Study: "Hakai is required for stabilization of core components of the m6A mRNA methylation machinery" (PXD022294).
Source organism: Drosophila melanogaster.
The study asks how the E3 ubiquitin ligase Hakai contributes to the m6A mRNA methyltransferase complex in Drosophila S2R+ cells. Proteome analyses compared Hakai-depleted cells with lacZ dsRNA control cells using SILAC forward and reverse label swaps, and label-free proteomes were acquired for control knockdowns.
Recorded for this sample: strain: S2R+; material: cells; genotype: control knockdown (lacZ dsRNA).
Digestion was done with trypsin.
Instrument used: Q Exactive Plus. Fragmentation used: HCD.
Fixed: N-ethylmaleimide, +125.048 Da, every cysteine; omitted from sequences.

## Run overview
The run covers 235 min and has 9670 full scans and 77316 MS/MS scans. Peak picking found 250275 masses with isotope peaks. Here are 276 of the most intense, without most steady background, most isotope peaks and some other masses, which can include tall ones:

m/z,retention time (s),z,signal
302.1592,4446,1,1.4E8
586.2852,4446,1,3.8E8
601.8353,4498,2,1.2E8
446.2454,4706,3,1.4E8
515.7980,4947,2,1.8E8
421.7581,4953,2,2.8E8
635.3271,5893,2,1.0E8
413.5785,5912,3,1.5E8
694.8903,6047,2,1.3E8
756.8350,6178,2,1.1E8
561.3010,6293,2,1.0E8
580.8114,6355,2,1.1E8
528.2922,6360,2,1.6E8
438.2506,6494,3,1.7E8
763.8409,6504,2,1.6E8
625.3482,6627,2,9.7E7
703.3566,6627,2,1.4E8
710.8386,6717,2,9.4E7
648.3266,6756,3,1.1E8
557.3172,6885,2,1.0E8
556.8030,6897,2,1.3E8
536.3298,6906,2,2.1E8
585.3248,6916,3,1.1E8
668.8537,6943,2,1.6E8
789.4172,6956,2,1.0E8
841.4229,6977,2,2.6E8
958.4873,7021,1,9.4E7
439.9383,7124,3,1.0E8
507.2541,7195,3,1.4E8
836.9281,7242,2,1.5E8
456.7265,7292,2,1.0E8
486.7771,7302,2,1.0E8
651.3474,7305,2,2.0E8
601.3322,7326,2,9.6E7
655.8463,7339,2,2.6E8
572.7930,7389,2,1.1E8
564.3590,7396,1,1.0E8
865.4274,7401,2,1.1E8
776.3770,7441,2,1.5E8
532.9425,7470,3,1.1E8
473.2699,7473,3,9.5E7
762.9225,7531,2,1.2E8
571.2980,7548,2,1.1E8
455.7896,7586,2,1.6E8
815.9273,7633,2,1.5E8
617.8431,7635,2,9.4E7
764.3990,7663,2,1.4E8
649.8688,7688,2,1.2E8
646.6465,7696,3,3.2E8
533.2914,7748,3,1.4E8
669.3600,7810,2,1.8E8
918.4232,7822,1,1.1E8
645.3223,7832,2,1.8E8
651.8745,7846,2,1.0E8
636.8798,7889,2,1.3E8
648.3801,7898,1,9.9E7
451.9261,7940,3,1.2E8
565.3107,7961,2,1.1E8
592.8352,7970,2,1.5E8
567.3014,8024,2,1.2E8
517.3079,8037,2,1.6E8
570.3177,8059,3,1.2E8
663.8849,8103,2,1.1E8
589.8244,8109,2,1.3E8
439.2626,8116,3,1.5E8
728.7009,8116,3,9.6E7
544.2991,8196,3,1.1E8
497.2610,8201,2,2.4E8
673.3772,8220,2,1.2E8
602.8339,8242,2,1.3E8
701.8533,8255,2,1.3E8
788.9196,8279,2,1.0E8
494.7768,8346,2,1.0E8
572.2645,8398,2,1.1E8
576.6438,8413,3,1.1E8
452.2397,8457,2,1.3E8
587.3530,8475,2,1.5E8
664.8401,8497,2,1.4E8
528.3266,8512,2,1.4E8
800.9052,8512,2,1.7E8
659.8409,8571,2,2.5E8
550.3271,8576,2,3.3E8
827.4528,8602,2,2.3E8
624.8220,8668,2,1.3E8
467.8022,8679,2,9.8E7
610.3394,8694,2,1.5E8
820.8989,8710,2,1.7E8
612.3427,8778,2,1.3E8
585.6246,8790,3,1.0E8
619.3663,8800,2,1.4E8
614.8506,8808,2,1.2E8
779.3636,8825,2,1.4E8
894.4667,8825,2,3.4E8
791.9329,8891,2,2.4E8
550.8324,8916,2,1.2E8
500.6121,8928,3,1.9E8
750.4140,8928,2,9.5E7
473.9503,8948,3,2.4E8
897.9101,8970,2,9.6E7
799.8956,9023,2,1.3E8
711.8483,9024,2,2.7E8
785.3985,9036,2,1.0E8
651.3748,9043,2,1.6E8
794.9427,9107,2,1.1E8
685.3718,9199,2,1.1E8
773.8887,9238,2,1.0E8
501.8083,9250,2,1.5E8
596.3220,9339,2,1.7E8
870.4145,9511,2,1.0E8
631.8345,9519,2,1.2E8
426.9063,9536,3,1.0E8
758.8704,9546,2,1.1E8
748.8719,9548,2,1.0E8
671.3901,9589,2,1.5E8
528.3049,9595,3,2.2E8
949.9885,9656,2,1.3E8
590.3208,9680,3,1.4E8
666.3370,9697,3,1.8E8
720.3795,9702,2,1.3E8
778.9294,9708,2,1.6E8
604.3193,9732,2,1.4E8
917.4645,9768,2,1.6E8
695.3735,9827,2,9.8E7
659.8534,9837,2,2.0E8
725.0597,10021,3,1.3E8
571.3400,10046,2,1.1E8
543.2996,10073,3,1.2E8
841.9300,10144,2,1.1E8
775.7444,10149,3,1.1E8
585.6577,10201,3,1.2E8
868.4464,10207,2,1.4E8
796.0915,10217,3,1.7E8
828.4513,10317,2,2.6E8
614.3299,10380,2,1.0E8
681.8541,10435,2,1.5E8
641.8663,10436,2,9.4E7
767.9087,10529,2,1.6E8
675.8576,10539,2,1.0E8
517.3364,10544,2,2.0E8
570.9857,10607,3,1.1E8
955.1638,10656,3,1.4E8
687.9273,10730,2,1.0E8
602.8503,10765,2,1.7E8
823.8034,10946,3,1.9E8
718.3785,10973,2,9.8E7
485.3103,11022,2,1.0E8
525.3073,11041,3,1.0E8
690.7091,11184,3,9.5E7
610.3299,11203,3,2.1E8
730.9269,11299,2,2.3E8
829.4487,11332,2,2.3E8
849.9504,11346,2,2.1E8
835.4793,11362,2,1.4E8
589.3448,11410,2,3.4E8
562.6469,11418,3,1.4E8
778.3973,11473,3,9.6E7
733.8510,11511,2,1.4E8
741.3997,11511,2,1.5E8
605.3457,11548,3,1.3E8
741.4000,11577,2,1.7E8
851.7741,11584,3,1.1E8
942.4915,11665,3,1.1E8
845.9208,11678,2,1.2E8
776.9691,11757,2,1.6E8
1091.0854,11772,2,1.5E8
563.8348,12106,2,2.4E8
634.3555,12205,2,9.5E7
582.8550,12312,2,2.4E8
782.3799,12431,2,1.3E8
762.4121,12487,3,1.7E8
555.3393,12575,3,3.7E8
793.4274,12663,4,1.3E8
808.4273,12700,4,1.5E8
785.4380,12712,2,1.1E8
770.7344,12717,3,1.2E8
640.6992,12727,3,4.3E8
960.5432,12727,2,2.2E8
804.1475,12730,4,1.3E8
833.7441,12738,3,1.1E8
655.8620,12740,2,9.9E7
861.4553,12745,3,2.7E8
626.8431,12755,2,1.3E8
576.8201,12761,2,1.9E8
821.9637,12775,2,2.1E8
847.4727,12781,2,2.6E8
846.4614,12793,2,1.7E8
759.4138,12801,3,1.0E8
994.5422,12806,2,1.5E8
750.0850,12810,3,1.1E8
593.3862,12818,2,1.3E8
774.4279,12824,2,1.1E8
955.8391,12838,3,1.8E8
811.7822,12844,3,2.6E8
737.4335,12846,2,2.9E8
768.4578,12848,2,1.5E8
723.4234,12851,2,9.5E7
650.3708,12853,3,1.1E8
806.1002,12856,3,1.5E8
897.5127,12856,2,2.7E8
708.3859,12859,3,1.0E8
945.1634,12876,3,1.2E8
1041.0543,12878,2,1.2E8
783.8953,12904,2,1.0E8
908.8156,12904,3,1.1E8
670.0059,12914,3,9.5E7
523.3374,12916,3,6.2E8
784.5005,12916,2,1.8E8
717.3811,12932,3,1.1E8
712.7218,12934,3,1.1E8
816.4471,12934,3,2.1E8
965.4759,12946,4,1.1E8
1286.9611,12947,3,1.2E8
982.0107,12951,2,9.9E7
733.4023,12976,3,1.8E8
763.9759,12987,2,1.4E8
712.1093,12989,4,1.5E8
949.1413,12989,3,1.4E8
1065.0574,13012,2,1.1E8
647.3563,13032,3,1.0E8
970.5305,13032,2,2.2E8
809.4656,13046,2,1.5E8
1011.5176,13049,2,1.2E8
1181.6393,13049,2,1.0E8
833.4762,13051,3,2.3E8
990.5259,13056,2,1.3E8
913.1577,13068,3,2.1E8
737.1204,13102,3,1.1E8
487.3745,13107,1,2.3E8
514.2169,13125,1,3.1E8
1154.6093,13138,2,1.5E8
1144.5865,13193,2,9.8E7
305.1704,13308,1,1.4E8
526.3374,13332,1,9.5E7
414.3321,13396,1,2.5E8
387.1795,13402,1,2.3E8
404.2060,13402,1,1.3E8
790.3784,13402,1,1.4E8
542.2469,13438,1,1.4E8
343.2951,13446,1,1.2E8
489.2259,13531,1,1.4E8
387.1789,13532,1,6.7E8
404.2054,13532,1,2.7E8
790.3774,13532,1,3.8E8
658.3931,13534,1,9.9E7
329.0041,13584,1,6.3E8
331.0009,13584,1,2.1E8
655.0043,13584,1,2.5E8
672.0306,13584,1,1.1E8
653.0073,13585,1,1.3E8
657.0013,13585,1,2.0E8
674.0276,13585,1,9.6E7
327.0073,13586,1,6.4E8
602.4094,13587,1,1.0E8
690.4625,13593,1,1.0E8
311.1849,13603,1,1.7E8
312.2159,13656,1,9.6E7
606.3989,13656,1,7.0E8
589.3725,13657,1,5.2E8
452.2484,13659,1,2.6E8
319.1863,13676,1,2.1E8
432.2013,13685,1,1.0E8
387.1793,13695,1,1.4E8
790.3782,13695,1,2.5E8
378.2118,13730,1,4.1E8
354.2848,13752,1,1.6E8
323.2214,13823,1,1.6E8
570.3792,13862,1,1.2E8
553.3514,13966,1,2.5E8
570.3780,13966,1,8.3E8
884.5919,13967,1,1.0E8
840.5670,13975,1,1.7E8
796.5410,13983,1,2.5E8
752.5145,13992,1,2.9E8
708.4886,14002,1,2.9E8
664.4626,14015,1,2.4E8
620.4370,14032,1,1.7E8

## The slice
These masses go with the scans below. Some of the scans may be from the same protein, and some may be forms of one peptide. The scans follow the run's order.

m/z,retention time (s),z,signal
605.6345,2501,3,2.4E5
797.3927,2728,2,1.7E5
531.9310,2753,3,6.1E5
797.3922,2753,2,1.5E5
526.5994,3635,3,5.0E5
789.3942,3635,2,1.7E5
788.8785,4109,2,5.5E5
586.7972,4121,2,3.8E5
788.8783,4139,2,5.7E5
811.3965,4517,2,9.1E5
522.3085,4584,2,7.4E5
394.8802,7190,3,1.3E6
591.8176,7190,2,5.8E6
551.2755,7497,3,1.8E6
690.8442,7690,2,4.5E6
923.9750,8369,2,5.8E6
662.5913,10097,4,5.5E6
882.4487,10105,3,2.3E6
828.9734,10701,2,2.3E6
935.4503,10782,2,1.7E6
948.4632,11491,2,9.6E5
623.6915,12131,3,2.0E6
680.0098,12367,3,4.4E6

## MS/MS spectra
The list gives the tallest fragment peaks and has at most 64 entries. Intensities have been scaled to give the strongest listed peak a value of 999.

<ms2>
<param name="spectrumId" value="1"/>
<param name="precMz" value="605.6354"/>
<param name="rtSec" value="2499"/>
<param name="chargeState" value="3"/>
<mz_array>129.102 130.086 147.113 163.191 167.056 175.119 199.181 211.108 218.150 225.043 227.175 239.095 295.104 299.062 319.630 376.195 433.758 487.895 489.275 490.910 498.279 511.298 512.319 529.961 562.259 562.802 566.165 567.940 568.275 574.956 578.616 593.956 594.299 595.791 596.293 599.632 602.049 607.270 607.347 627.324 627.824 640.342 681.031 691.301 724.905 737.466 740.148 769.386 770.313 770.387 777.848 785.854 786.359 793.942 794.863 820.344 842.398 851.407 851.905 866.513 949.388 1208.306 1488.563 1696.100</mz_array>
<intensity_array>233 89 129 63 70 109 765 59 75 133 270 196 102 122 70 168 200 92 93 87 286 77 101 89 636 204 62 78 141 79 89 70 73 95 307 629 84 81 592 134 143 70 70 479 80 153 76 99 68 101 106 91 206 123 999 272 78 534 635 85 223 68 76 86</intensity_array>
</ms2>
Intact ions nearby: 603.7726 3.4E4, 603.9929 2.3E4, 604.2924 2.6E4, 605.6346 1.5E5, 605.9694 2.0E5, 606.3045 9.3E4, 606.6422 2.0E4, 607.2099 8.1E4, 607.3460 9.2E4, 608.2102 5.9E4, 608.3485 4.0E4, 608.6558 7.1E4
Fragment matches:
175.119 → y1
199.181 → a2
227.175 → b2
376.195 → y3
433.758 → b7++
489.275 → b8-H2O++
498.279 → b8++
511.298 → int(ERPK)
512.319 → b4
562.259 → y5
562.802 → b9++
567.940 → y14+++
568.275 → y14+++ isotope
599.632 → prec-H2O+++
627.324 → b10++
627.824 → b10++ isotope
691.301 → y6
737.466 → b6
785.854 → y13-H2O++
794.863 → y13++
820.344 → y7
842.398 → y14-H2O++
851.407 → y14++
851.905 → y14++ isotope
866.513 → b7
949.388 → y8
Interpretation: LLERPKEEEEGENSR
Conf.: almost certain, 99%
From: RE51716p (CG5789, A8WHL5)

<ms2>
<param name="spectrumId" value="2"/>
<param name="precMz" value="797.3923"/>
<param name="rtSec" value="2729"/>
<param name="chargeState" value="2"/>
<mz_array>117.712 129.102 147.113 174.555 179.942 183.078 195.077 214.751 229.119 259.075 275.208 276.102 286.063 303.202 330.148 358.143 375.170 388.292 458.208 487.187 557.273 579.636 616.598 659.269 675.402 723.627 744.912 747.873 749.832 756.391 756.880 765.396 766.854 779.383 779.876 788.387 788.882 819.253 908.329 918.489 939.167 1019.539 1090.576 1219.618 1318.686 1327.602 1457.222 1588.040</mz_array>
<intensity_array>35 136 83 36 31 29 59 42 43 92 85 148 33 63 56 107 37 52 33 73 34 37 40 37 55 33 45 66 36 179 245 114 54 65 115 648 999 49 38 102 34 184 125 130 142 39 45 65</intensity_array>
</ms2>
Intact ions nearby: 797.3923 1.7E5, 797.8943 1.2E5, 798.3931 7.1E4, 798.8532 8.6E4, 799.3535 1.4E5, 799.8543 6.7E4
Fragment matches:
129.102 → y1-H2O
147.113 → y1
229.119 → int(VE)
259.075 → b2-NH3
275.208 → y2
276.102 → b2
358.143 → b3-NH3
375.170 → b3
388.292 → y3
487.187 → b4-NH3
659.269 → b6-NH3
675.402 → y6
765.396 → prec-CH4SO++
788.387 → prec-H2O++
788.882 → prec-NH3++
918.489 → y9
1019.539 → y10
1090.576 → y11
1219.618 → y12
1318.686 → y13
Interpretation: QM[+15.9949]VEATGGESEALKK
Conf.: almost certain, 99%
From: RE51716p (CG5789, A8WHL5)

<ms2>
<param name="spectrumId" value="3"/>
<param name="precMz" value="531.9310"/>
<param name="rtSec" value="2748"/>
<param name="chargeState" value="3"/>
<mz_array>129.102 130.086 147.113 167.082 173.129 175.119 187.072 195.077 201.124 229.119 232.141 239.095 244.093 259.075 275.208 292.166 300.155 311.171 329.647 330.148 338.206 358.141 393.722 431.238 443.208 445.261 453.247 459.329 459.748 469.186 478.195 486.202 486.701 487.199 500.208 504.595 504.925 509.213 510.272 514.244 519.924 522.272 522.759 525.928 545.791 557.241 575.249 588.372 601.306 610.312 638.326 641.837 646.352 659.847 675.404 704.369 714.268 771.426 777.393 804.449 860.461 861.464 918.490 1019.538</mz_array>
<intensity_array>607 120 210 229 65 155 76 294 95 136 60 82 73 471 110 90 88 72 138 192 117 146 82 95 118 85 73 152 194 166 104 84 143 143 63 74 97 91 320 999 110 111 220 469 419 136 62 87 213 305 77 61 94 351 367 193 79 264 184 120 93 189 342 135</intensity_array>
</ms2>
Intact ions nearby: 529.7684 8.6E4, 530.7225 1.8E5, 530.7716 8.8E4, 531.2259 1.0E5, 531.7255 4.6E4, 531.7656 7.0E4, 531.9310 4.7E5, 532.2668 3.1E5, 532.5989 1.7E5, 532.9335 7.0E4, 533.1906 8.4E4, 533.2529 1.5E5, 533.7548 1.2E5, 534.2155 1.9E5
Same neutral mass as scan 2, in a different charge state and at about the same time. Shared peaks include scan 2's y1, y2, y6, y9 and y10.
Fragment matches:
129.102 → y1-H2O
130.086 → y1-NH3
147.113 → y1
187.072 → int(GE)
201.124 → int(VE-CO)
229.119 → int(VE)
244.093 → int(GGE)
259.075 → b2-NH3
275.208 → y2
300.155 → int(VEA)
311.171 → b3-CH4SO
338.206 → y6++
358.141 → b3-NH3
393.722 → y7-H2O++
431.238 → y8++
459.329 → y4
459.748 → y9++
486.202 → b4-H2O
510.272 → y10++
525.928 → prec-H2O+++
545.791 → y11++
557.241 → b5-H2O
575.249 → b5
588.372 → y5
601.306 → y12-H2O++
610.312 → y12++
659.847 → y13++
675.404 → y6
804.449 → y7
861.464 → y8
918.490 → y9
1019.538 → y10
Interpretation: QM[+15.9949]VEATGGESEALKK
Conf.: almost certain, 99%
From: RE51716p (CG5789, A8WHL5)

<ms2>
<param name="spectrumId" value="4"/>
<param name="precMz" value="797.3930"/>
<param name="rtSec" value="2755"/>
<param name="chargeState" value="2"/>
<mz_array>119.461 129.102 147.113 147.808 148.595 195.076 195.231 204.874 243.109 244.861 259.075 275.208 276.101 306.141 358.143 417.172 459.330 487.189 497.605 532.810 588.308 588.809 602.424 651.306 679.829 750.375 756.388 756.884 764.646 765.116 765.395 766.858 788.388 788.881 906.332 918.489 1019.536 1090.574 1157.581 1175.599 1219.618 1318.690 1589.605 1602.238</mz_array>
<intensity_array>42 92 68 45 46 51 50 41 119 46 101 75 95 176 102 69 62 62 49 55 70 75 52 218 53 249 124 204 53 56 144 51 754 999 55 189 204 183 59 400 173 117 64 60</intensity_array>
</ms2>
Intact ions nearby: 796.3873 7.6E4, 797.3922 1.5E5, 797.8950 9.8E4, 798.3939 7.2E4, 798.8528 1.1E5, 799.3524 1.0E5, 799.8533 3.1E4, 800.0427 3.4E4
Same neutral mass as scan 3, at another charge and at about the same time. The peaks in common include that scan's y1, y2, y4, y9 and y10.
Fragment matches:
129.102 → y1-H2O
147.113 → y1
259.075 → b2-NH3
275.208 → y2
276.101 → b2
358.143 → b3-NH3
459.330 → y4
487.189 → b4-NH3
765.395 → prec-CH4SO++
788.388 → prec-H2O++
788.881 → prec-NH3++
918.489 → y9
1019.536 → y10
1090.574 → y11
1219.618 → y12
1318.690 → y13
Interpretation: QM[+15.9949]VEATGGESEALKK
Conf.: almost certain, 99%
From: RE51716p (CG5789, A8WHL5)

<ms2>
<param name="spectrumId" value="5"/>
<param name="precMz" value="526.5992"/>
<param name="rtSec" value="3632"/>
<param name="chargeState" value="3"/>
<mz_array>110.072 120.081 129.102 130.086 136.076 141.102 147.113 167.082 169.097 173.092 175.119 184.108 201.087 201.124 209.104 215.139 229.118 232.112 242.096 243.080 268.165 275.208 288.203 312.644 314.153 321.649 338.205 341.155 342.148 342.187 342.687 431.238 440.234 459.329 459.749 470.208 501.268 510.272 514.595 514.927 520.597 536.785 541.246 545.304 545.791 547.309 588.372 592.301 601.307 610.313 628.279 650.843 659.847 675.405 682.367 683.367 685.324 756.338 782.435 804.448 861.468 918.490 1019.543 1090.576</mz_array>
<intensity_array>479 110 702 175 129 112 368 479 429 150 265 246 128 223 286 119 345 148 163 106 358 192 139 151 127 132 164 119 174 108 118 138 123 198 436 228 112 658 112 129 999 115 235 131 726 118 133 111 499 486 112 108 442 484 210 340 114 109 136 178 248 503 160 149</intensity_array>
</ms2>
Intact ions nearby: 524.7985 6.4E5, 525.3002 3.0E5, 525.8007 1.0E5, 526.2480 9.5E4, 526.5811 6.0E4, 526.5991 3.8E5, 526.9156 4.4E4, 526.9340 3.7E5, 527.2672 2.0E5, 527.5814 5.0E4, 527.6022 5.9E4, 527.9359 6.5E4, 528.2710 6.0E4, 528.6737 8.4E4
Compared with scan 2, the neutral mass is about 15.99 Da lighter. Shared peaks include that scan's y1, y2, y6, y9, y10 and y11.
Fragment matches:
129.102 → y1-H2O
130.086 → y1-NH3
147.113 → y1
173.092 → int(AT)
201.087 → int(EA)
201.124 → int(VE-CO)
229.118 → int(VE)
232.112 → a2
242.096 → b2-H2O
243.080 → b2-NH3
275.208 → y2
338.205 → y6++
342.148 → b3-NH3
431.238 → y8++
440.234 → y13+++
459.329 → y4
459.749 → y9++
470.208 → b4-H2O
501.268 → y10-H2O++
510.272 → y10++
520.597 → prec-H2O+++
536.785 → y11-H2O++
541.246 → b5-H2O
545.791 → y11++
588.372 → y5
601.307 → y12-H2O++
610.313 → y12++
650.843 → y13-H2O++
659.847 → y13++
675.405 → y6
756.338 → b8-H2O
804.448 → y7
861.468 → y8
918.490 → y9
1019.543 → y10
1090.576 → y11
Interpretation: QMVEATGGESEALKK
Conf.: almost certain, 99%
From: RE51716p (CG5789, A8WHL5)

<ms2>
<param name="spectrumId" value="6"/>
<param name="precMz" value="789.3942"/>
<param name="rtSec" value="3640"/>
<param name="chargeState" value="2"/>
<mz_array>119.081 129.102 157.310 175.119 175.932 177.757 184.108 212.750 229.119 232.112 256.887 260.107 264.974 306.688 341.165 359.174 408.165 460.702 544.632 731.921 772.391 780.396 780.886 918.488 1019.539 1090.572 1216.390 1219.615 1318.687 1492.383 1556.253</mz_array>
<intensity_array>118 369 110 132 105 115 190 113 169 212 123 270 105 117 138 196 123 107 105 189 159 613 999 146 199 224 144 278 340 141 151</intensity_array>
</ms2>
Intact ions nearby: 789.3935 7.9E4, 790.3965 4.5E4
Same neutral mass as scan 5, at another charge and at about the same time. Shared peaks include scan 5's y9, y10 and y11.
Fragment matches:
129.102 → y1-H2O
229.119 → int(VE)
232.112 → a2
260.107 → b2
341.165 → b3-H2O
359.174 → b3
780.396 → prec-H2O++
780.886 → prec-NH3++
918.488 → y9
1019.539 → y10
1090.572 → y11
1219.615 → y12
1318.687 → y13
Interpretation: QMVEATGGESEALKK
Conf.: highly likely, 90%
From: RE51716p (CG5789, A8WHL5)

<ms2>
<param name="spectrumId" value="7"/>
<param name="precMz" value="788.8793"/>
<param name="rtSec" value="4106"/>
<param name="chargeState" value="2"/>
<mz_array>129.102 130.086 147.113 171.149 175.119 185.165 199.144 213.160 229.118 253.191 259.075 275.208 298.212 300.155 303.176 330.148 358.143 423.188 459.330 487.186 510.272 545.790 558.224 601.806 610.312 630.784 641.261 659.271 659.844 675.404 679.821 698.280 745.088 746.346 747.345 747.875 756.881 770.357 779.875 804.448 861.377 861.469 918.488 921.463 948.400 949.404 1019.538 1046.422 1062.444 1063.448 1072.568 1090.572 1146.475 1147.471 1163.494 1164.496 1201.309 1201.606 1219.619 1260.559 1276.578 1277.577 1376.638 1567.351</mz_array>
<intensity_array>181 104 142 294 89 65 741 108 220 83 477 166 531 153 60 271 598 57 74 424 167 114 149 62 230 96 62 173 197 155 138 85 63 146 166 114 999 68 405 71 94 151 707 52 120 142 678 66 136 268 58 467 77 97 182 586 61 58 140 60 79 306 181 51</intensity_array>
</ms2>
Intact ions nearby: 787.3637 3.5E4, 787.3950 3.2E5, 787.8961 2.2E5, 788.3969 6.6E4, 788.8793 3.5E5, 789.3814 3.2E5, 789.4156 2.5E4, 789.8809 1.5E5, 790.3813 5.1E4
Compared with scan 2, this peptide measures about 17.03 Da lighter. Shared peaks include scan 2's y1, y2, y6, y9, y10, y11 and y12. Shifted by that mass: that scan's b2 to 259.075, b3 to 358.143.
Fragment matches:
129.102 → y1-H2O
130.086 → y1-NH3
147.113 → y1
229.118 → int(VE)
259.075 → b2
275.208 → y2
300.155 → int(VEA)
330.148 → a3
358.143 → b3
423.188 → b4-CH4SO
459.330 → y4
487.186 → b4
510.272 → y10++
545.790 → y11++
558.224 → b5
610.312 → y12++
641.261 → b6-H2O
659.271 → b6
659.844 → y13++
675.404 → y6
698.280 → b7-H2O
756.881 → prec-CH4SO++
779.875 → prec-H2O++
804.448 → y7
861.469 → y8
918.488 → y9
1019.538 → y10
1072.568 → y11-H2O
1090.572 → y11
1201.606 → y12-H2O
1219.619 → y12
Interpretation: [-17.0265]-QM[+15.9949]VEATGGESEALKK
Conf.: almost certain, 99%
From: RE51716p (CG5789, A8WHL5)
Probable second peptide in the scan: VVVLTNSDGEEQQR/2 at m/z 787.39, with y1 175.119, b2 199.144, b3 298.212, y2 303.176, y6 746.346, y8 948.400, y9 1062.444, y10 1163.494, y11 1276.578

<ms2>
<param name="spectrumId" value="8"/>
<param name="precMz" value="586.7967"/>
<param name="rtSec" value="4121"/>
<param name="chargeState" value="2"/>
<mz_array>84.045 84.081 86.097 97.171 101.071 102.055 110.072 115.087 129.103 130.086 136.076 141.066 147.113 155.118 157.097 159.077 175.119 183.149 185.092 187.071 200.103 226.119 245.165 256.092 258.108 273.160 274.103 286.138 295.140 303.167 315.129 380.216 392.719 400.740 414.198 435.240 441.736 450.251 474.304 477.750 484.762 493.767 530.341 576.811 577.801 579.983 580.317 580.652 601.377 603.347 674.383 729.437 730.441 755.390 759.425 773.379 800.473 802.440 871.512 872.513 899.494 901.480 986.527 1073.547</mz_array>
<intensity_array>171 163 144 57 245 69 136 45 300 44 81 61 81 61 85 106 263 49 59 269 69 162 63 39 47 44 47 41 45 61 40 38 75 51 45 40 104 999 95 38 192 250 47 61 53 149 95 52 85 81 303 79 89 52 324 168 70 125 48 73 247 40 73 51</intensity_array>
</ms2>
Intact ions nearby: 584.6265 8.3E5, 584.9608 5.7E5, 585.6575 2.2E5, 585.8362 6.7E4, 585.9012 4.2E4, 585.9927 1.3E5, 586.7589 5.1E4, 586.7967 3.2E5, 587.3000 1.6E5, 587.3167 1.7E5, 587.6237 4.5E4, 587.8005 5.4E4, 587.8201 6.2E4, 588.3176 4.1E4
Fragment matches: no ion series assigned
Interpretation: unassigned

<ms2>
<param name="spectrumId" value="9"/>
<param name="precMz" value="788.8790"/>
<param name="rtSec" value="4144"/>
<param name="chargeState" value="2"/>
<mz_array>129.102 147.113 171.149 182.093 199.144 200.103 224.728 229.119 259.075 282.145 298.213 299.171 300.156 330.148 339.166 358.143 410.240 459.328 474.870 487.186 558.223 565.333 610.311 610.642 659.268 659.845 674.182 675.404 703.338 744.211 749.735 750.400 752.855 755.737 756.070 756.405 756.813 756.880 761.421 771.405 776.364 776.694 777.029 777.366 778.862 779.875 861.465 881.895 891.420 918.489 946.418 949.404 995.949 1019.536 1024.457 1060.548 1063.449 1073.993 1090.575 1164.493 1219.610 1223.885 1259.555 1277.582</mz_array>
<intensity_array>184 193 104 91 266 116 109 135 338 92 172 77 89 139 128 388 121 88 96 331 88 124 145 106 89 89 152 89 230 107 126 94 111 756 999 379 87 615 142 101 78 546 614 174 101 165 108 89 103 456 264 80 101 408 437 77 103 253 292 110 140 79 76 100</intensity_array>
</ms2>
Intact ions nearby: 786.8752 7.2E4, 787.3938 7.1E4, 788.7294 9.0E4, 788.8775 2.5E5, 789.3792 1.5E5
The same precursor as scan 7. Shared peaks include scan 7's y6, y8, y9, y10, y11, y12, y12++ and y13++.
Fragment matches:
129.102 → y1-H2O
147.113 → y1
259.075 → b2
282.145 → int(VEA-H2O)
300.156 → int(VEA)
330.148 → a3
358.143 → b3
459.328 → y4
487.186 → b4
558.223 → b5
610.311 → y12++
659.268 → b6
659.845 → y13++
675.404 → y6
756.880 → prec-CH4SO++
779.875 → prec-H2O++
861.465 → y8
918.489 → y9
1019.536 → y10
1090.575 → y11
1219.610 → y12
Interpretation: [-17.0265]-QM[+15.9949]VEATGGESEALKK
Conf.: almost certain, 99%
From: RE51716p (CG5789, A8WHL5)

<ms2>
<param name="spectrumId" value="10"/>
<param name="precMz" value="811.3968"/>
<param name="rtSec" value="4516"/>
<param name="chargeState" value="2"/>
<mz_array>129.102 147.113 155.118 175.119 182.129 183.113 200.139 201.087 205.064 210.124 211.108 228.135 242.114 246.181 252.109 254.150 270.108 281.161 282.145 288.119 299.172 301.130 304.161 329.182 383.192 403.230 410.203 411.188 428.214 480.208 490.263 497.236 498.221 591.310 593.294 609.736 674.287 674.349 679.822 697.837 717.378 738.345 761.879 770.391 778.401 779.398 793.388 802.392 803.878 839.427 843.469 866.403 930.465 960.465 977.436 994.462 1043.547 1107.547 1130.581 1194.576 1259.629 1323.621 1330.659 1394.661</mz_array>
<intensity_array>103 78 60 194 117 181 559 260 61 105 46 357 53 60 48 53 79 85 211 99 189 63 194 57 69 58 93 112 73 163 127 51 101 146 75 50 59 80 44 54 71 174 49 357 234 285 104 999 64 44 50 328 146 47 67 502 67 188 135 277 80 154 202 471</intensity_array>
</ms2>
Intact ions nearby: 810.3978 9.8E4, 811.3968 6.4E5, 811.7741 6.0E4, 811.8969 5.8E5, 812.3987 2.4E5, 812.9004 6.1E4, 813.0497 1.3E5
Fragment matches:
175.119 → y1
200.139 → a2
201.087 → int(AE)
210.124 → b2-H2O
211.108 → b2-NH3
228.135 → b2
270.108 → int(AES-H2O)
281.161 → b3-H2O
282.145 → b3-NH3
288.119 → int(AES)
299.172 → b3
304.161 → y2
329.182 → int(SLQ)
403.230 → y3
410.203 → b4-H2O
411.188 → b4-NH3
428.214 → b4
490.263 → y4
497.236 → b5-H2O
498.221 → b5-NH3
591.310 → y5
674.349 → y6-CH4SO
697.837 → y12++
738.345 → y6
779.398 → prec-CH4SO++
802.392 → prec-H2O++
866.403 → y7
930.465 → y8-CH4SO
977.436 → y8-NH3
994.462 → y8
1043.547 → y9-CH4SO
1107.547 → y9
1130.581 → y10-CH4SO
1194.576 → y10
1259.629 → y11-CH4SO
1323.621 → y11
1330.659 → y12-CH4SO
1394.661 → y12
Interpretation: QVAESLQQM[+15.9949]TSVER
Conf.: almost certain, 99%
From: RE51716p (CG5789, A8WHL5)

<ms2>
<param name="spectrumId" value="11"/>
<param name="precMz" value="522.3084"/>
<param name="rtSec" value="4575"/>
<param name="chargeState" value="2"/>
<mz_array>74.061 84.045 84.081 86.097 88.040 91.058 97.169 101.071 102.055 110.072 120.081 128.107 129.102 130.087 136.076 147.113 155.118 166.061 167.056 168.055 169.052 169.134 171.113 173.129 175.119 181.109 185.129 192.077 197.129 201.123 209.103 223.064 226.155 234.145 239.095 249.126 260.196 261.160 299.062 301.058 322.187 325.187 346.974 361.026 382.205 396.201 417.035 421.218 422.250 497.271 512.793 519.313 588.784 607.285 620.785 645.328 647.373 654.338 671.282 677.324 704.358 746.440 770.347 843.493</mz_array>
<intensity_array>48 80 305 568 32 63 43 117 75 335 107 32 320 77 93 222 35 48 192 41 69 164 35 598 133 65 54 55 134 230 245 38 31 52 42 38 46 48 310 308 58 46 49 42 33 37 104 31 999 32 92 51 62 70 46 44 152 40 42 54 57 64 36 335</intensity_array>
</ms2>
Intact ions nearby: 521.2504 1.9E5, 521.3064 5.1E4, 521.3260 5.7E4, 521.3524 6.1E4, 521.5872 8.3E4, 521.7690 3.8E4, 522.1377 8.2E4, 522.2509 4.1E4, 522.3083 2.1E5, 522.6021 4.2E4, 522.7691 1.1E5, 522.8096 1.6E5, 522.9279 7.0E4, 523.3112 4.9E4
Fragment matches:
74.061 → a1
84.045 → Q-NH3 immonium
84.081 → K-NH3 immonium
86.097 → L/I immonium
101.071 → Q immonium
129.102 → y1-H2O
130.087 → y1-NH3
147.113 → y1
169.134 → int(VP-CO)
173.129 → a2
185.129 → int(AL)
197.129 → int(VP)
201.123 → b2
234.145 → y2
325.187 → int(PVQ)
422.250 → y8++
497.271 → int(PVQTA)
519.313 → y5
647.373 → y6
746.440 → y7
843.493 → y8
Interpretation: TVPVQTALSK
Conf.: almost certain, 99%
From: RE51716p (CG5789, A8WHL5)
Probable second peptide in the scan: AHIFGQHVADYM[+15.9949]R/3 at m/z 520.92, with y1 175.119, b2 209.103, b3 322.187, b6 654.338, y5 671.282, y6 770.347

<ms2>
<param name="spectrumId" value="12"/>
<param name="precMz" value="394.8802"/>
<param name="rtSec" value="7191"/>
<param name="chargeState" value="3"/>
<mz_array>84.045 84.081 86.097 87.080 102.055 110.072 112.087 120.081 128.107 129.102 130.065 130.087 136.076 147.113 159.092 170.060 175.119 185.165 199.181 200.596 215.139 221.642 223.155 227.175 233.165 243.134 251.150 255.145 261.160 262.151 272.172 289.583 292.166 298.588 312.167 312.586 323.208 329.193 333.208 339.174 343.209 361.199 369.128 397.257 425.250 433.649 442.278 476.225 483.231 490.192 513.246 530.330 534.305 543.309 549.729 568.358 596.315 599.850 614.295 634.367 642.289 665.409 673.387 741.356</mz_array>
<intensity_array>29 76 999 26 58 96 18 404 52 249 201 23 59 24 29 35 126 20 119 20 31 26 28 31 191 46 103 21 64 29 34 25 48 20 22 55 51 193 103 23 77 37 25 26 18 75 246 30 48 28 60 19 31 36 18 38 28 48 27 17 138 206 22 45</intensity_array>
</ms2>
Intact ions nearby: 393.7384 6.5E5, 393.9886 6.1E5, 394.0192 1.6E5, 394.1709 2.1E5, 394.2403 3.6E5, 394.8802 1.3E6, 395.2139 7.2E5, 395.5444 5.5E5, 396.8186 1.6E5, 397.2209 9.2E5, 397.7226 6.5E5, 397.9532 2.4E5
Fragment matches:
84.045 → E-H2O immonium
86.097 → L/I immonium
102.055 → E immonium
110.072 → H immonium
112.087 → R-NH3 immonium
120.081 → F immonium
175.119 → y1
221.642 → y4++
223.155 → a2
233.165 → int(LF-CO)
251.150 → b2
255.145 → y2-NH3
261.160 → int(LF)
272.172 → y2
312.167 → y3-NH3
329.193 → y3
425.250 → y4-NH3
442.278 → y4
513.246 → b4
614.295 → a5
642.289 → b5
741.356 → b6
Interpretation: HLFDEVIGPR
Conf.: almost certain, 99%
From: RE51716p (CG5789, A8WHL5)

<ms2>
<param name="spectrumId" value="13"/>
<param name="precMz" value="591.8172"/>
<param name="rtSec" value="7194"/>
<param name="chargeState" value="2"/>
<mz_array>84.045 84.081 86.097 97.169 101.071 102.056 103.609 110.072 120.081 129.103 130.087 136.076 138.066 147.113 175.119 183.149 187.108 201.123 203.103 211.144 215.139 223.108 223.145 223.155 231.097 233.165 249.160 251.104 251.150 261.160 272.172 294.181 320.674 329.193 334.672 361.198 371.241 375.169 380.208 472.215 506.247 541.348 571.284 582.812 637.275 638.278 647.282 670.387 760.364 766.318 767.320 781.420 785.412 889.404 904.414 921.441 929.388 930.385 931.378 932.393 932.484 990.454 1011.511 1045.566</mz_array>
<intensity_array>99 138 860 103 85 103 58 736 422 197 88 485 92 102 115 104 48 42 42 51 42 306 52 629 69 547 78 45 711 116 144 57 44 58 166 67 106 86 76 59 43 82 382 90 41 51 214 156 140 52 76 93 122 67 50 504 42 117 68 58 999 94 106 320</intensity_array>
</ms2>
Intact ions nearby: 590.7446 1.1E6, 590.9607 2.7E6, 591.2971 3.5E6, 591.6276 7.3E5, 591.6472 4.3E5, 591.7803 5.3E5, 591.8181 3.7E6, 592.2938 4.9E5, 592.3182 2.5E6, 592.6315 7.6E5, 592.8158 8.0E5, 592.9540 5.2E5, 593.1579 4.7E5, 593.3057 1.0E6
Same neutral mass as scan 12, at another charge and at about the same time. The peaks in common include scan 12's b2, y1, y2 and y3.
Fragment matches:
84.045 → E-H2O immonium
86.097 → L/I immonium
102.056 → E immonium
110.072 → H immonium
120.081 → F immonium
175.119 → y1
223.155 → a2
233.165 → int(LF-CO)
251.150 → b2
261.160 → int(LF)
272.172 → y2
329.193 → y3
380.208 → b3-H2O
541.348 → y5
582.812 → prec-H2O++
670.387 → y6
785.412 → y7
932.484 → y8
1045.566 → y9
Interpretation: HLFDEVIGPR
Conf.: almost certain, 99%
From: RE51716p (CG5789, A8WHL5)
Probable second peptide in the scan: ERDAVPITEIGSQCK/3 at m/z 590.96, with y1 147.113, y2 375.169, b4 472.215, b5 571.284, y5 647.282, y6 760.364, b7 781.420, y7 889.404, y8 990.454, b9 1011.511

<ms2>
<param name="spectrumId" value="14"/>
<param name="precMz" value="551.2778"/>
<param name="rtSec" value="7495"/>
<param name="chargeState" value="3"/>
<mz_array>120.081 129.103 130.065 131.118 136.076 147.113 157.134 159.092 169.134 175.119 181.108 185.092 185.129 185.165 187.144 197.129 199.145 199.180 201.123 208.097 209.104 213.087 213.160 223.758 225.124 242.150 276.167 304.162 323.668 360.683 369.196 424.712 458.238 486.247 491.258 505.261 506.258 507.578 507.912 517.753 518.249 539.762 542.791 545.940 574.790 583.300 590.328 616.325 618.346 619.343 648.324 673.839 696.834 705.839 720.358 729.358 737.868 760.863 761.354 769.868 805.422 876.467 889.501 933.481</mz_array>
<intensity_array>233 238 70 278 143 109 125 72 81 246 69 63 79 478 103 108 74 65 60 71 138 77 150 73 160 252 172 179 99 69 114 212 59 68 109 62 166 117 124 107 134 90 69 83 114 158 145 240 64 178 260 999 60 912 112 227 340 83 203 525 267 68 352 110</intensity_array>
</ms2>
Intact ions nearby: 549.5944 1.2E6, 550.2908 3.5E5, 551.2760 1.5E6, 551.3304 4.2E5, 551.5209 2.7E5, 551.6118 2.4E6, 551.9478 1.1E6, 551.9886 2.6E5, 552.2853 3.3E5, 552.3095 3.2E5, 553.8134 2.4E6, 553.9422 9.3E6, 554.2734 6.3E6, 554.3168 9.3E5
Fragment matches:
120.081 → F immonium
175.119 → y1
225.124 → b2-NH3
242.150 → b2
304.162 → y2
323.668 → y5++
486.247 → y8-CH4SO++
518.249 → y8++
542.791 → y9-CH4SO++
574.790 → y9++
616.325 → y10-CH4SO++
648.324 → y10++
673.839 → y11-CH4SO++
696.834 → y11-H2O++
705.839 → y11++
737.868 → y12-CH4SO++
760.863 → y12-H2O++
761.354 → y12-NH3++
769.868 → y12++
Interpretation: IQDFLM[+15.9949]LEGREER
Conf.: almost certain, 99%
From: RE51716p (CG5789, A8WHL5)
Probable second peptide in the scan: HANLFHQWLTETR/3 at m/z 551.61, with b2 209.104, y2 276.167, y4 506.258, b5 583.300, y5 619.343, b6 720.358, y6 805.422, y7 933.481

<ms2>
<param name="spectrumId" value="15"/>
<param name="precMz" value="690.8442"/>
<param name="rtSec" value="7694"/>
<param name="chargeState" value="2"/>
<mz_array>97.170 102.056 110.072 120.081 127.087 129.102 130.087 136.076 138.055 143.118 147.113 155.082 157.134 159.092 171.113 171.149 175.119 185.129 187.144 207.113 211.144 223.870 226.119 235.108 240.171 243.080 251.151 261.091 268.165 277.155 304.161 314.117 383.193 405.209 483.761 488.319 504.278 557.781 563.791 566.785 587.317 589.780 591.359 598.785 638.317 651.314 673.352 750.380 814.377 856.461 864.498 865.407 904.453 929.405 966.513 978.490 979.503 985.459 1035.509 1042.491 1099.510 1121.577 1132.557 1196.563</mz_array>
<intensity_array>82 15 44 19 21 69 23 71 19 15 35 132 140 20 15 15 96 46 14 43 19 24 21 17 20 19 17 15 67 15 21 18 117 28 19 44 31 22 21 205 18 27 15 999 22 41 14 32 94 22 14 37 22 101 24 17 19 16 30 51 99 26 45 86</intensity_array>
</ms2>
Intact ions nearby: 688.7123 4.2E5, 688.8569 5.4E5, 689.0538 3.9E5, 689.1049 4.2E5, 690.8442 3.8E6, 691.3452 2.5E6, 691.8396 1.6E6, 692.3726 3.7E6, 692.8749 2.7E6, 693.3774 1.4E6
Fragment matches:
102.056 → E immonium
127.087 → int(PG-CO)
136.076 → Y immonium
143.118 → int(GL-CO)
155.082 → int(PG)
157.134 → a2
171.113 → int(GL)
175.119 → y1
185.129 → b2
211.144 → int(IP)
268.165 → int(IPG)
304.161 → y2
383.193 → int(PGLD)
405.209 → y3
504.278 → y4
566.785 → y10-CH4SO++
587.317 → y5-CH4SO
589.780 → y10-H2O++
598.785 → y10++
651.314 → y5
750.380 → y6-CH4SO
814.377 → y6
865.407 → y7-CH4SO
929.405 → y7
978.490 → y8-CH4SO
1035.509 → y9-CH4SO
1042.491 → y8
1099.510 → y9
1132.557 → y10-CH4SO
1196.563 → y10
Interpretation: AIPGLDYM[+15.9949]VTER
Conf.: almost certain, 99%
From: RE51716p (CG5789, A8WHL5)

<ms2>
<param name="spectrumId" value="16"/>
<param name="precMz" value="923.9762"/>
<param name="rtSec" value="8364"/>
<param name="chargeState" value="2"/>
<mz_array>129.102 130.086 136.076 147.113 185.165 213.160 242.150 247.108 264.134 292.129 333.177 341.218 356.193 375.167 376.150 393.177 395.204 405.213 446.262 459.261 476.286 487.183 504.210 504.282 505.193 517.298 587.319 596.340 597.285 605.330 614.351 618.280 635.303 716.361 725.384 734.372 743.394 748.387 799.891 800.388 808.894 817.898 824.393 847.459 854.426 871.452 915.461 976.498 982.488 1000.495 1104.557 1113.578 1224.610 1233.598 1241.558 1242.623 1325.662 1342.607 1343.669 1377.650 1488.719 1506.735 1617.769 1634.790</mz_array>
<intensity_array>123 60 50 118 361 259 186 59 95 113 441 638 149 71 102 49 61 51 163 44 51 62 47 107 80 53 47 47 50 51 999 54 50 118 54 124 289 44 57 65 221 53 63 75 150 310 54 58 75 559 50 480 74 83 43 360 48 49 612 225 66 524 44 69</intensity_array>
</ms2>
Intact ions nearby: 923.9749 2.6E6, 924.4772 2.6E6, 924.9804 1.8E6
Fragment matches:
129.102 → y1-H2O
130.086 → y1-NH3
136.076 → Y immonium
147.113 → y1
185.165 → a2
213.160 → b2
242.150 → int(LQ)
264.134 → int(QY-CO)
292.129 → int(QY)
333.177 → y3
341.218 → b3
375.167 → int(QYT-H2O)
393.177 → int(QYT)
405.213 → int(LQY)
446.262 → y4
476.286 → a4
504.282 → b4
517.298 → y5
587.319 → b5-H2O
596.340 → y6-H2O
605.330 → b5
614.351 → y6
716.361 → b6-H2O
725.384 → y7-H2O
734.372 → b6
743.394 → y7
808.894 → y14-H2O++
817.898 → y14++
847.459 → b7
854.426 → y8-NH3
871.452 → y8
915.461 → prec-NH3++
976.498 → b8
982.488 → y9-H2O
1000.495 → y9
1104.557 → b9
1113.578 → y10
1224.610 → y11-H2O
1233.598 → b10
1242.623 → y11
1325.662 → y12-H2O
1343.669 → y12
1488.719 → y13-H2O
1506.735 → y13
1617.769 → y14-NH3
1634.790 → y14
Interpretation: VLQYTELEQEPALGEK
Conf.: almost certain, 99%
From: RE51716p (CG5789, A8WHL5)

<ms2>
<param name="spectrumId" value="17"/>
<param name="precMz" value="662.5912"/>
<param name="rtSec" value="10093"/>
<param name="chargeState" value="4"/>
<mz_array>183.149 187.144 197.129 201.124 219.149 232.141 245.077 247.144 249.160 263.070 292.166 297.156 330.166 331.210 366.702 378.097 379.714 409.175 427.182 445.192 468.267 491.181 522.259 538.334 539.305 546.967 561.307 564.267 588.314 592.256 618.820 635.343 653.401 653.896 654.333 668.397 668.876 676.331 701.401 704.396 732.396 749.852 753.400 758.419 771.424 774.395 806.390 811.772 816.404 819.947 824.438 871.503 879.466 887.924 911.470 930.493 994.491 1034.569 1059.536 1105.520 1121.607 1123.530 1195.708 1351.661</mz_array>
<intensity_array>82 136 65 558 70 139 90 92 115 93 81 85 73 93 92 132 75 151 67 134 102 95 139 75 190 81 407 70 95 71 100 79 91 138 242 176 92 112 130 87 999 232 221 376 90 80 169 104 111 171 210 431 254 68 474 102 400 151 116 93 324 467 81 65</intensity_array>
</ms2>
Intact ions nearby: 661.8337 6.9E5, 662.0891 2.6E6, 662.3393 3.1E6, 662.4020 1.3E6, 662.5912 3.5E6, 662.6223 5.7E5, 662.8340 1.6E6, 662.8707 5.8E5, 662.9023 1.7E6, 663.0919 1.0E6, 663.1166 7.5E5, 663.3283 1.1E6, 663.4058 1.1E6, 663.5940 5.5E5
Fragment matches:
232.141 → y2
297.156 → int(PAQ)
331.210 → y3
378.097 → int(M[+15.9949]DD)
379.714 → b7++
468.267 → y4
491.181 → int(LM[+15.9949]DD)
539.305 → y5
561.307 → y11++
618.820 → y12++
654.333 → y6
676.331 → y13++
749.852 → y14++
753.400 → y7
758.419 → b7
774.395 → y15-CH4SO++
806.390 → y15++
824.438 → y8
871.503 → b8
887.924 → y16++
911.470 → y9
1034.569 → b9
1121.607 → y11
1351.661 → y13
Interpretation: AVYKPAQIYLM[+15.9949]DDPLSAVDAHVGR as its M+2 isotope
Conf.: almost certain, 99%
From: RE51716p (CG5789, A8WHL5)

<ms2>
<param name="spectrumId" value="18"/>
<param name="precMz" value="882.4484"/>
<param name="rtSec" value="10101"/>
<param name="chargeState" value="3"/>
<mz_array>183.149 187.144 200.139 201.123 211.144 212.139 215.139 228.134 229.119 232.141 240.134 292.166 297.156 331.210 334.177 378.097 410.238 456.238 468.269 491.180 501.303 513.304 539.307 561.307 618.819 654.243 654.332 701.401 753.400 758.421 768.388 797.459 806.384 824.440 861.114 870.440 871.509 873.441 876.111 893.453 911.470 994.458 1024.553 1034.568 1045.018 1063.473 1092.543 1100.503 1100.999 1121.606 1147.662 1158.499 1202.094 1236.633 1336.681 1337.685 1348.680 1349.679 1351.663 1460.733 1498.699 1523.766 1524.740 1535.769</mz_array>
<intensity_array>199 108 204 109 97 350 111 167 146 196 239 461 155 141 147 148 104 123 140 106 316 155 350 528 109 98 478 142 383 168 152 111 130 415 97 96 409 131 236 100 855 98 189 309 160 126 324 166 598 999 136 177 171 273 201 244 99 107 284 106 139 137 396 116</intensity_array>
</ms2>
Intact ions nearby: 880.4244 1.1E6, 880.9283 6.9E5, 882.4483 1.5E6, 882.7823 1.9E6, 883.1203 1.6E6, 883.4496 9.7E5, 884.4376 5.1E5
Fragment matches:
183.149 → int(PL-CO)
201.123 → int(LS)
211.144 → int(PL)
232.141 → y2
292.166 → int(YK)
297.156 → int(PAQ)
331.210 → y3
334.177 → b3
378.097 → int(M[+15.9949]DD)
410.238 → int(PAQI)
456.238 → y9++
468.269 → y4
491.180 → int(LM[+15.9949]DD)
539.307 → y5
561.307 → y11++
618.819 → y12++
654.332 → y6
753.400 → y7
758.421 → b7
824.440 → y8
861.114 → prec-CH4SO+++
871.509 → b8
893.453 → y9-H2O
911.470 → y9
1024.553 → y10
1034.568 → b9
1045.018 → b19-H2O++
1092.543 → y20++
1121.606 → y11
1147.662 → b10
1236.633 → y12
1351.663 → y13
1498.699 → y14
1524.740 → b13
Interpretation: AVYKPAQIYLM[+15.9949]DDPLSAVDAHVGR
Conf.: almost certain, 99%
From: RE51716p (CG5789, A8WHL5)

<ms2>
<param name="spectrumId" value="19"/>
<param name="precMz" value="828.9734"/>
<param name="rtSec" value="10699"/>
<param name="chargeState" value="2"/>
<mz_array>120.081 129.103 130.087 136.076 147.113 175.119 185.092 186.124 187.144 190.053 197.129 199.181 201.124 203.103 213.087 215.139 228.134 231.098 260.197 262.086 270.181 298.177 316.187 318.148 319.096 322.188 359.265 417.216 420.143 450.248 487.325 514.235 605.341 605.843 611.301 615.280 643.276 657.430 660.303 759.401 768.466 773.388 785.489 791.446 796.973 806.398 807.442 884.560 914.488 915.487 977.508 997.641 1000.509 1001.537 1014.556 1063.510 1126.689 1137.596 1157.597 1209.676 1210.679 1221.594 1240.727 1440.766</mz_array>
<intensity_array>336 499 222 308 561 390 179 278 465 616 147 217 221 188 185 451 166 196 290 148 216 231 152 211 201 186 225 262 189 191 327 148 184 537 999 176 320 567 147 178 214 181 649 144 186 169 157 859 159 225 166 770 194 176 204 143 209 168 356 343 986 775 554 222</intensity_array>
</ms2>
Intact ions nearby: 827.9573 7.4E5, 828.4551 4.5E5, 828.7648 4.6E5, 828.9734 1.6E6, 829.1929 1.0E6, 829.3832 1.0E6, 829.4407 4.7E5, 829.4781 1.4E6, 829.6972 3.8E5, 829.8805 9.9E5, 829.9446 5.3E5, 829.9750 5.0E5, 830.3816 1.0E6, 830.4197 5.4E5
Fragment matches:
129.103 → a2
130.087 → y1-NH3
147.113 → y1
260.197 → y2
270.181 → b3
318.148 → int(GIM[+15.9949])
359.265 → y3
417.216 → b4
487.325 → y4
514.235 → b5-NH3
643.276 → b6-NH3
657.430 → y6
660.303 → b6
768.466 → y7-NH3
773.388 → b7
785.489 → y7
796.973 → prec-CH4SO++
884.560 → y8
997.641 → y9
1000.509 → b9
1126.689 → y10
1240.727 → y11
Interpretation: VGIM[+15.9949]NELVQGIQVIK
Conf.: almost certain, 99%
From: RE51716p (CG5789, A8WHL5)

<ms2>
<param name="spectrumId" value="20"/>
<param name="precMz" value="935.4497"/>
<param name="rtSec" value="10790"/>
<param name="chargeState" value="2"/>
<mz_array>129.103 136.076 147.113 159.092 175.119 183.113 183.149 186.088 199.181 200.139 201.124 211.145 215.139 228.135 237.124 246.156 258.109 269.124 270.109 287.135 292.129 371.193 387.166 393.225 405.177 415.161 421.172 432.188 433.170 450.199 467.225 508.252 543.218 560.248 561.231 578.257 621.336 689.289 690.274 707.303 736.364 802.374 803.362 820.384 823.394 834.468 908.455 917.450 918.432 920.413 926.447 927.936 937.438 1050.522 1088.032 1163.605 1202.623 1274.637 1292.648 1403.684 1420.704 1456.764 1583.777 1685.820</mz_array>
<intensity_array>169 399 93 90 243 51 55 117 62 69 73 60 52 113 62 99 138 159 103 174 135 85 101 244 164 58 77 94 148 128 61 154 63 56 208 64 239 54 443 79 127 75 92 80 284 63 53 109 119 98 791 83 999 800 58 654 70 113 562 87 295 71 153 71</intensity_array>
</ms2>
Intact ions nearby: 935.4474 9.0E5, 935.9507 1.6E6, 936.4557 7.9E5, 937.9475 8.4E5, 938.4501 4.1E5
Fragment matches:
136.076 → Y immonium
175.119 → y1
186.088 → b2
200.139 → int(IN-CO)
228.135 → int(IN)
246.156 → y2
258.109 → int(QE)
269.124 → b3-H2O
270.109 → b3-NH3
287.135 → b3
292.129 → int(YQ)
371.193 → int(QEL)
393.225 → y3
421.172 → int(YQE)
432.188 → b4-H2O
433.170 → b4-NH3
450.199 → b4
508.252 → y4
560.248 → b5-H2O
561.231 → b5-NH3
578.257 → b5
621.336 → y5
689.289 → b6-H2O
690.274 → b6-NH3
707.303 → b6
736.364 → y6
802.374 → b7-H2O
803.362 → b7-NH3
820.384 → b7
823.394 → y7
920.413 → y8-NH3
926.447 → prec-H2O++
937.438 → y8
1050.522 → y9
1163.605 → y10
1274.637 → y11-H2O
1292.648 → y11
1403.684 → y12-NH3
1420.704 → y12
1583.777 → y13
Interpretation: QGTYQELINSDLDFAR
Conf.: almost certain, 99%
From: RE51716p (CG5789, A8WHL5)

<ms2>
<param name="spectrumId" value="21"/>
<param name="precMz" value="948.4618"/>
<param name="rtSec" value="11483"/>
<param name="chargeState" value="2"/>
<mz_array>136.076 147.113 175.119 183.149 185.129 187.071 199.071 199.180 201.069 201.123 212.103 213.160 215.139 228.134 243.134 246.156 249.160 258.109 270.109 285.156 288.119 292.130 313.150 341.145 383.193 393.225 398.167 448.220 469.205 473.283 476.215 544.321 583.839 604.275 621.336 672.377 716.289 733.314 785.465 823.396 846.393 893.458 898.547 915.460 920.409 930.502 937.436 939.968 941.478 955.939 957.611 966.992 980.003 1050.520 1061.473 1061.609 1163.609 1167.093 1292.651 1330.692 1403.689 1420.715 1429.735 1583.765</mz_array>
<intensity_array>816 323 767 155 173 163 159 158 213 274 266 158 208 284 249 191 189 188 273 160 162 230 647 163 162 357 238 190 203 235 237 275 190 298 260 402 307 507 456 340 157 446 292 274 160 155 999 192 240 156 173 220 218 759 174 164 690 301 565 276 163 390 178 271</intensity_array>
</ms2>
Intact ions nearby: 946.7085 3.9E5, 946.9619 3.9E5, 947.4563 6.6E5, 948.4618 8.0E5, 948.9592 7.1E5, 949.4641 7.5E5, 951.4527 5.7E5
Against scan 20, the neutral mass is about 26.02 Da heavier. Shared peaks include that scan's y5, y7, y8, y9, y10, y11, y12 and y13. Shifted by that mass: that scan's b3 to 313.150, b4 to 476.215, b5 to 604.275, b6 to 733.314, b7 to 846.393.
Fragment matches:
136.076 → Y immonium
175.119 → y1
212.103 → b2
215.139 → int(EL-CO)
228.134 → int(IN)
243.134 → int(EL)
246.156 → y2
258.109 → int(QE)
285.156 → a3
292.130 → int(YQ)
313.150 → b3
393.225 → y3
448.220 → a4
476.215 → b4
604.275 → b5
621.336 → y5
716.289 → b6-NH3
733.314 → b6
823.396 → y7
846.393 → b7
920.409 → y8-NH3
937.436 → y8
941.478 → b8-H2O
1050.520 → y9
1163.609 → y10
1292.651 → y11
1403.689 → y12-NH3
1420.715 → y12
1583.765 → y13
Interpretation: [+26.0157]-QGTYQELINSDLDFAR
Conf.: highly likely, 90%
From: RE51716p (CG5789, A8WHL5)

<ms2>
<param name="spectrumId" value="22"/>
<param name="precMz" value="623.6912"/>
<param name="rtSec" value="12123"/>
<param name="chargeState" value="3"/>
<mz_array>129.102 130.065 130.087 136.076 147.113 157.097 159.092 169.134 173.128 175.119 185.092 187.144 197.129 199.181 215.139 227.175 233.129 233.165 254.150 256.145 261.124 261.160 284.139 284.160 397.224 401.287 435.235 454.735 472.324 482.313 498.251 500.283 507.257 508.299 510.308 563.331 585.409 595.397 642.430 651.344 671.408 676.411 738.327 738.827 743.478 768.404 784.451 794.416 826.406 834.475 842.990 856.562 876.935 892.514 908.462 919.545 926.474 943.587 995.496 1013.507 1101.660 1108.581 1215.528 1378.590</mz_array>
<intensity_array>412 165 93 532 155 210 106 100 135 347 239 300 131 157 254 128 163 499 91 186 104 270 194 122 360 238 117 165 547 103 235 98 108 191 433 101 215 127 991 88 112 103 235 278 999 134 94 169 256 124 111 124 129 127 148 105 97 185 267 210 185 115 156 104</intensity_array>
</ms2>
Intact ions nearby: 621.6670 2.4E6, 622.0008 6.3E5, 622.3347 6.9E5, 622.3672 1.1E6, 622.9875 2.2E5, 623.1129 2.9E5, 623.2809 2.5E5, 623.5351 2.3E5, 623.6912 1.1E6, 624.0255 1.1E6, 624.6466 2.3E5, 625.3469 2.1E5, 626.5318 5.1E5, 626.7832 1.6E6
Fragment matches:
157.097 → a2
169.134 → int(PV-CO)
175.119 → y1
185.092 → b2
187.144 → int(LT-CO)
197.129 → int(PV)
199.181 → int(II-CO)
215.139 → int(LT)
227.175 → int(II)
284.160 → b3
401.287 → y3
454.735 → b9-H2O++
472.324 → y4
498.251 → b10-H2O++
507.257 → b10++
585.409 → y5
642.430 → y6
676.411 → y13++
743.478 → y7
768.404 → b7
784.451 → y15-H2O++
834.475 → y16-NH3++
842.990 → y16++
856.562 → y8
908.462 → b9-H2O
926.474 → b9
943.587 → y9
995.496 → b10-H2O
1013.507 → b10
1101.660 → y11
1108.581 → b11-H2O
Interpretation: SPVFSHLSASLTGLAIIR
Conf.: almost certain, 99%
From: RE51716p (CG5789, A8WHL5)

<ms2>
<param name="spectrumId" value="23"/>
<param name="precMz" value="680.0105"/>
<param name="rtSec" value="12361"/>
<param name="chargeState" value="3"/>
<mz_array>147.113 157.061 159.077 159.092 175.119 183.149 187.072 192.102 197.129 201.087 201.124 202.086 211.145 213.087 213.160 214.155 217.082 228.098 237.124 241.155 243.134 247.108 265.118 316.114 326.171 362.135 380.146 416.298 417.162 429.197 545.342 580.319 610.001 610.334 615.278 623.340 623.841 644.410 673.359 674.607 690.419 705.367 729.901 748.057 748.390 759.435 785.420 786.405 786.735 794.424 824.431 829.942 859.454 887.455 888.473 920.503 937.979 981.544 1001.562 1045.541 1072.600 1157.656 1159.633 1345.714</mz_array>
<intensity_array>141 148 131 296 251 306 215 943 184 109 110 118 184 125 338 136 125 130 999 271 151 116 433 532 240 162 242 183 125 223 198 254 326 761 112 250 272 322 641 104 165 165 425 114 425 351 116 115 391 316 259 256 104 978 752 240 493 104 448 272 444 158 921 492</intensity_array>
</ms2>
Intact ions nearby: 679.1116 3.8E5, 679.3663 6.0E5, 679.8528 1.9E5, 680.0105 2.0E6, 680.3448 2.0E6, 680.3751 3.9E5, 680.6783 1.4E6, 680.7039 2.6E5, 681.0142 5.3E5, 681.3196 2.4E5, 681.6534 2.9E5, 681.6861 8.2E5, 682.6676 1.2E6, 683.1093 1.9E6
Fragment matches:
147.113 → y1
159.077 → int(SA)
159.092 → W immonium
187.072 → int(DA)
201.087 → int(AE)
217.082 → int(TD)
237.124 → a2
243.134 → int(EL)
247.108 → b2-H2O
265.118 → b2
316.114 → int(DAE)
362.135 → b3-H2O
380.146 → b3
416.298 → y3
417.162 → int(TDAE)
429.197 → int(DAEL)
545.342 → y4
580.319 → y10++
644.410 → y5
673.359 → y11++
729.901 → y12++
759.435 → y6
785.420 → y13-H2O++
794.424 → y13++
829.942 → y14++
887.455 → y15++
888.473 → y7
937.979 → y16++
1001.562 → y8
1072.600 → y9
1159.633 → y10
1345.714 → y11
Interpretation: YTDAELWSALEDVELRK
Conf.: almost certain, 99%
From: RE51716p (CG5789, A8WHL5)

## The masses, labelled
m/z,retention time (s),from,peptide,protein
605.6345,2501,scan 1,LLERPKEEEEGENSR,RE51716p (A8WHL5)
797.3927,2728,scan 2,QM[+15.9949]VEATGGESEALKK,RE51716p (A8WHL5)
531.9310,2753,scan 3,QM[+15.9949]VEATGGESEALKK,RE51716p (A8WHL5)
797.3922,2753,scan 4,QM[+15.9949]VEATGGESEALKK,RE51716p (A8WHL5)
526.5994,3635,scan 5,QMVEATGGESEALKK,RE51716p (A8WHL5)
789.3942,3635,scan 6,QMVEATGGESEALKK,RE51716p (A8WHL5)
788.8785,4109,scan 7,[-17.0265]-QM[+15.9949]VEATGGESEALKK,RE51716p (A8WHL5)
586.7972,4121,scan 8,not assigned,-
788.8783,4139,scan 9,[-17.0265]-QM[+15.9949]VEATGGESEALKK,RE51716p (A8WHL5)
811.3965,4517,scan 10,QVAESLQQM[+15.9949]TSVER,RE51716p (A8WHL5)
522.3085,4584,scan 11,TVPVQTALSK,RE51716p (A8WHL5)
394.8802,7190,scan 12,HLFDEVIGPR,RE51716p (A8WHL5)
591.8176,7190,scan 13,HLFDEVIGPR,RE51716p (A8WHL5)
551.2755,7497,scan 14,IQDFLM[+15.9949]LEGREER,RE51716p (A8WHL5)
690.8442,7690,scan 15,AIPGLDYM[+15.9949]VTER,RE51716p (A8WHL5)
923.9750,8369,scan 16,VLQYTELEQEPALGEK,RE51716p (A8WHL5)
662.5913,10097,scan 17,AVYKPAQIYLM[+15.9949]DDPLSAVDAHVGR as its M+2 isotope,RE51716p (A8WHL5)
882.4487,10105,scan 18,AVYKPAQIYLM[+15.9949]DDPLSAVDAHVGR,RE51716p (A8WHL5)
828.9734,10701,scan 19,VGIM[+15.9949]NELVQGIQVIK,RE51716p (A8WHL5)
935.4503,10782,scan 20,QGTYQELINSDLDFAR,RE51716p (A8WHL5)
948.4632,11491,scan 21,[+26.0157]-QGTYQELINSDLDFAR,RE51716p (A8WHL5)
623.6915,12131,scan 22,SPVFSHLSASLTGLAIIR,RE51716p (A8WHL5)
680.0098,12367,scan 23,YTDAELWSALEDVELRK,RE51716p (A8WHL5)

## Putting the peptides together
- Scans 1, 2, 3, 4, 5, 6, 7, 9, 10, 11, 12, 13, 14, 15, 16, 17, 18, 19, 20, 21, 22 and 23: 13 peptides of RE51716p (CG5789, A8WHL5). These scans cover residues 326-335, 352-366, 465-477, 633-666, 703-733, 995-1012, 1096-1125, 1237-1265 and 1363-1377 of its 1402 residues.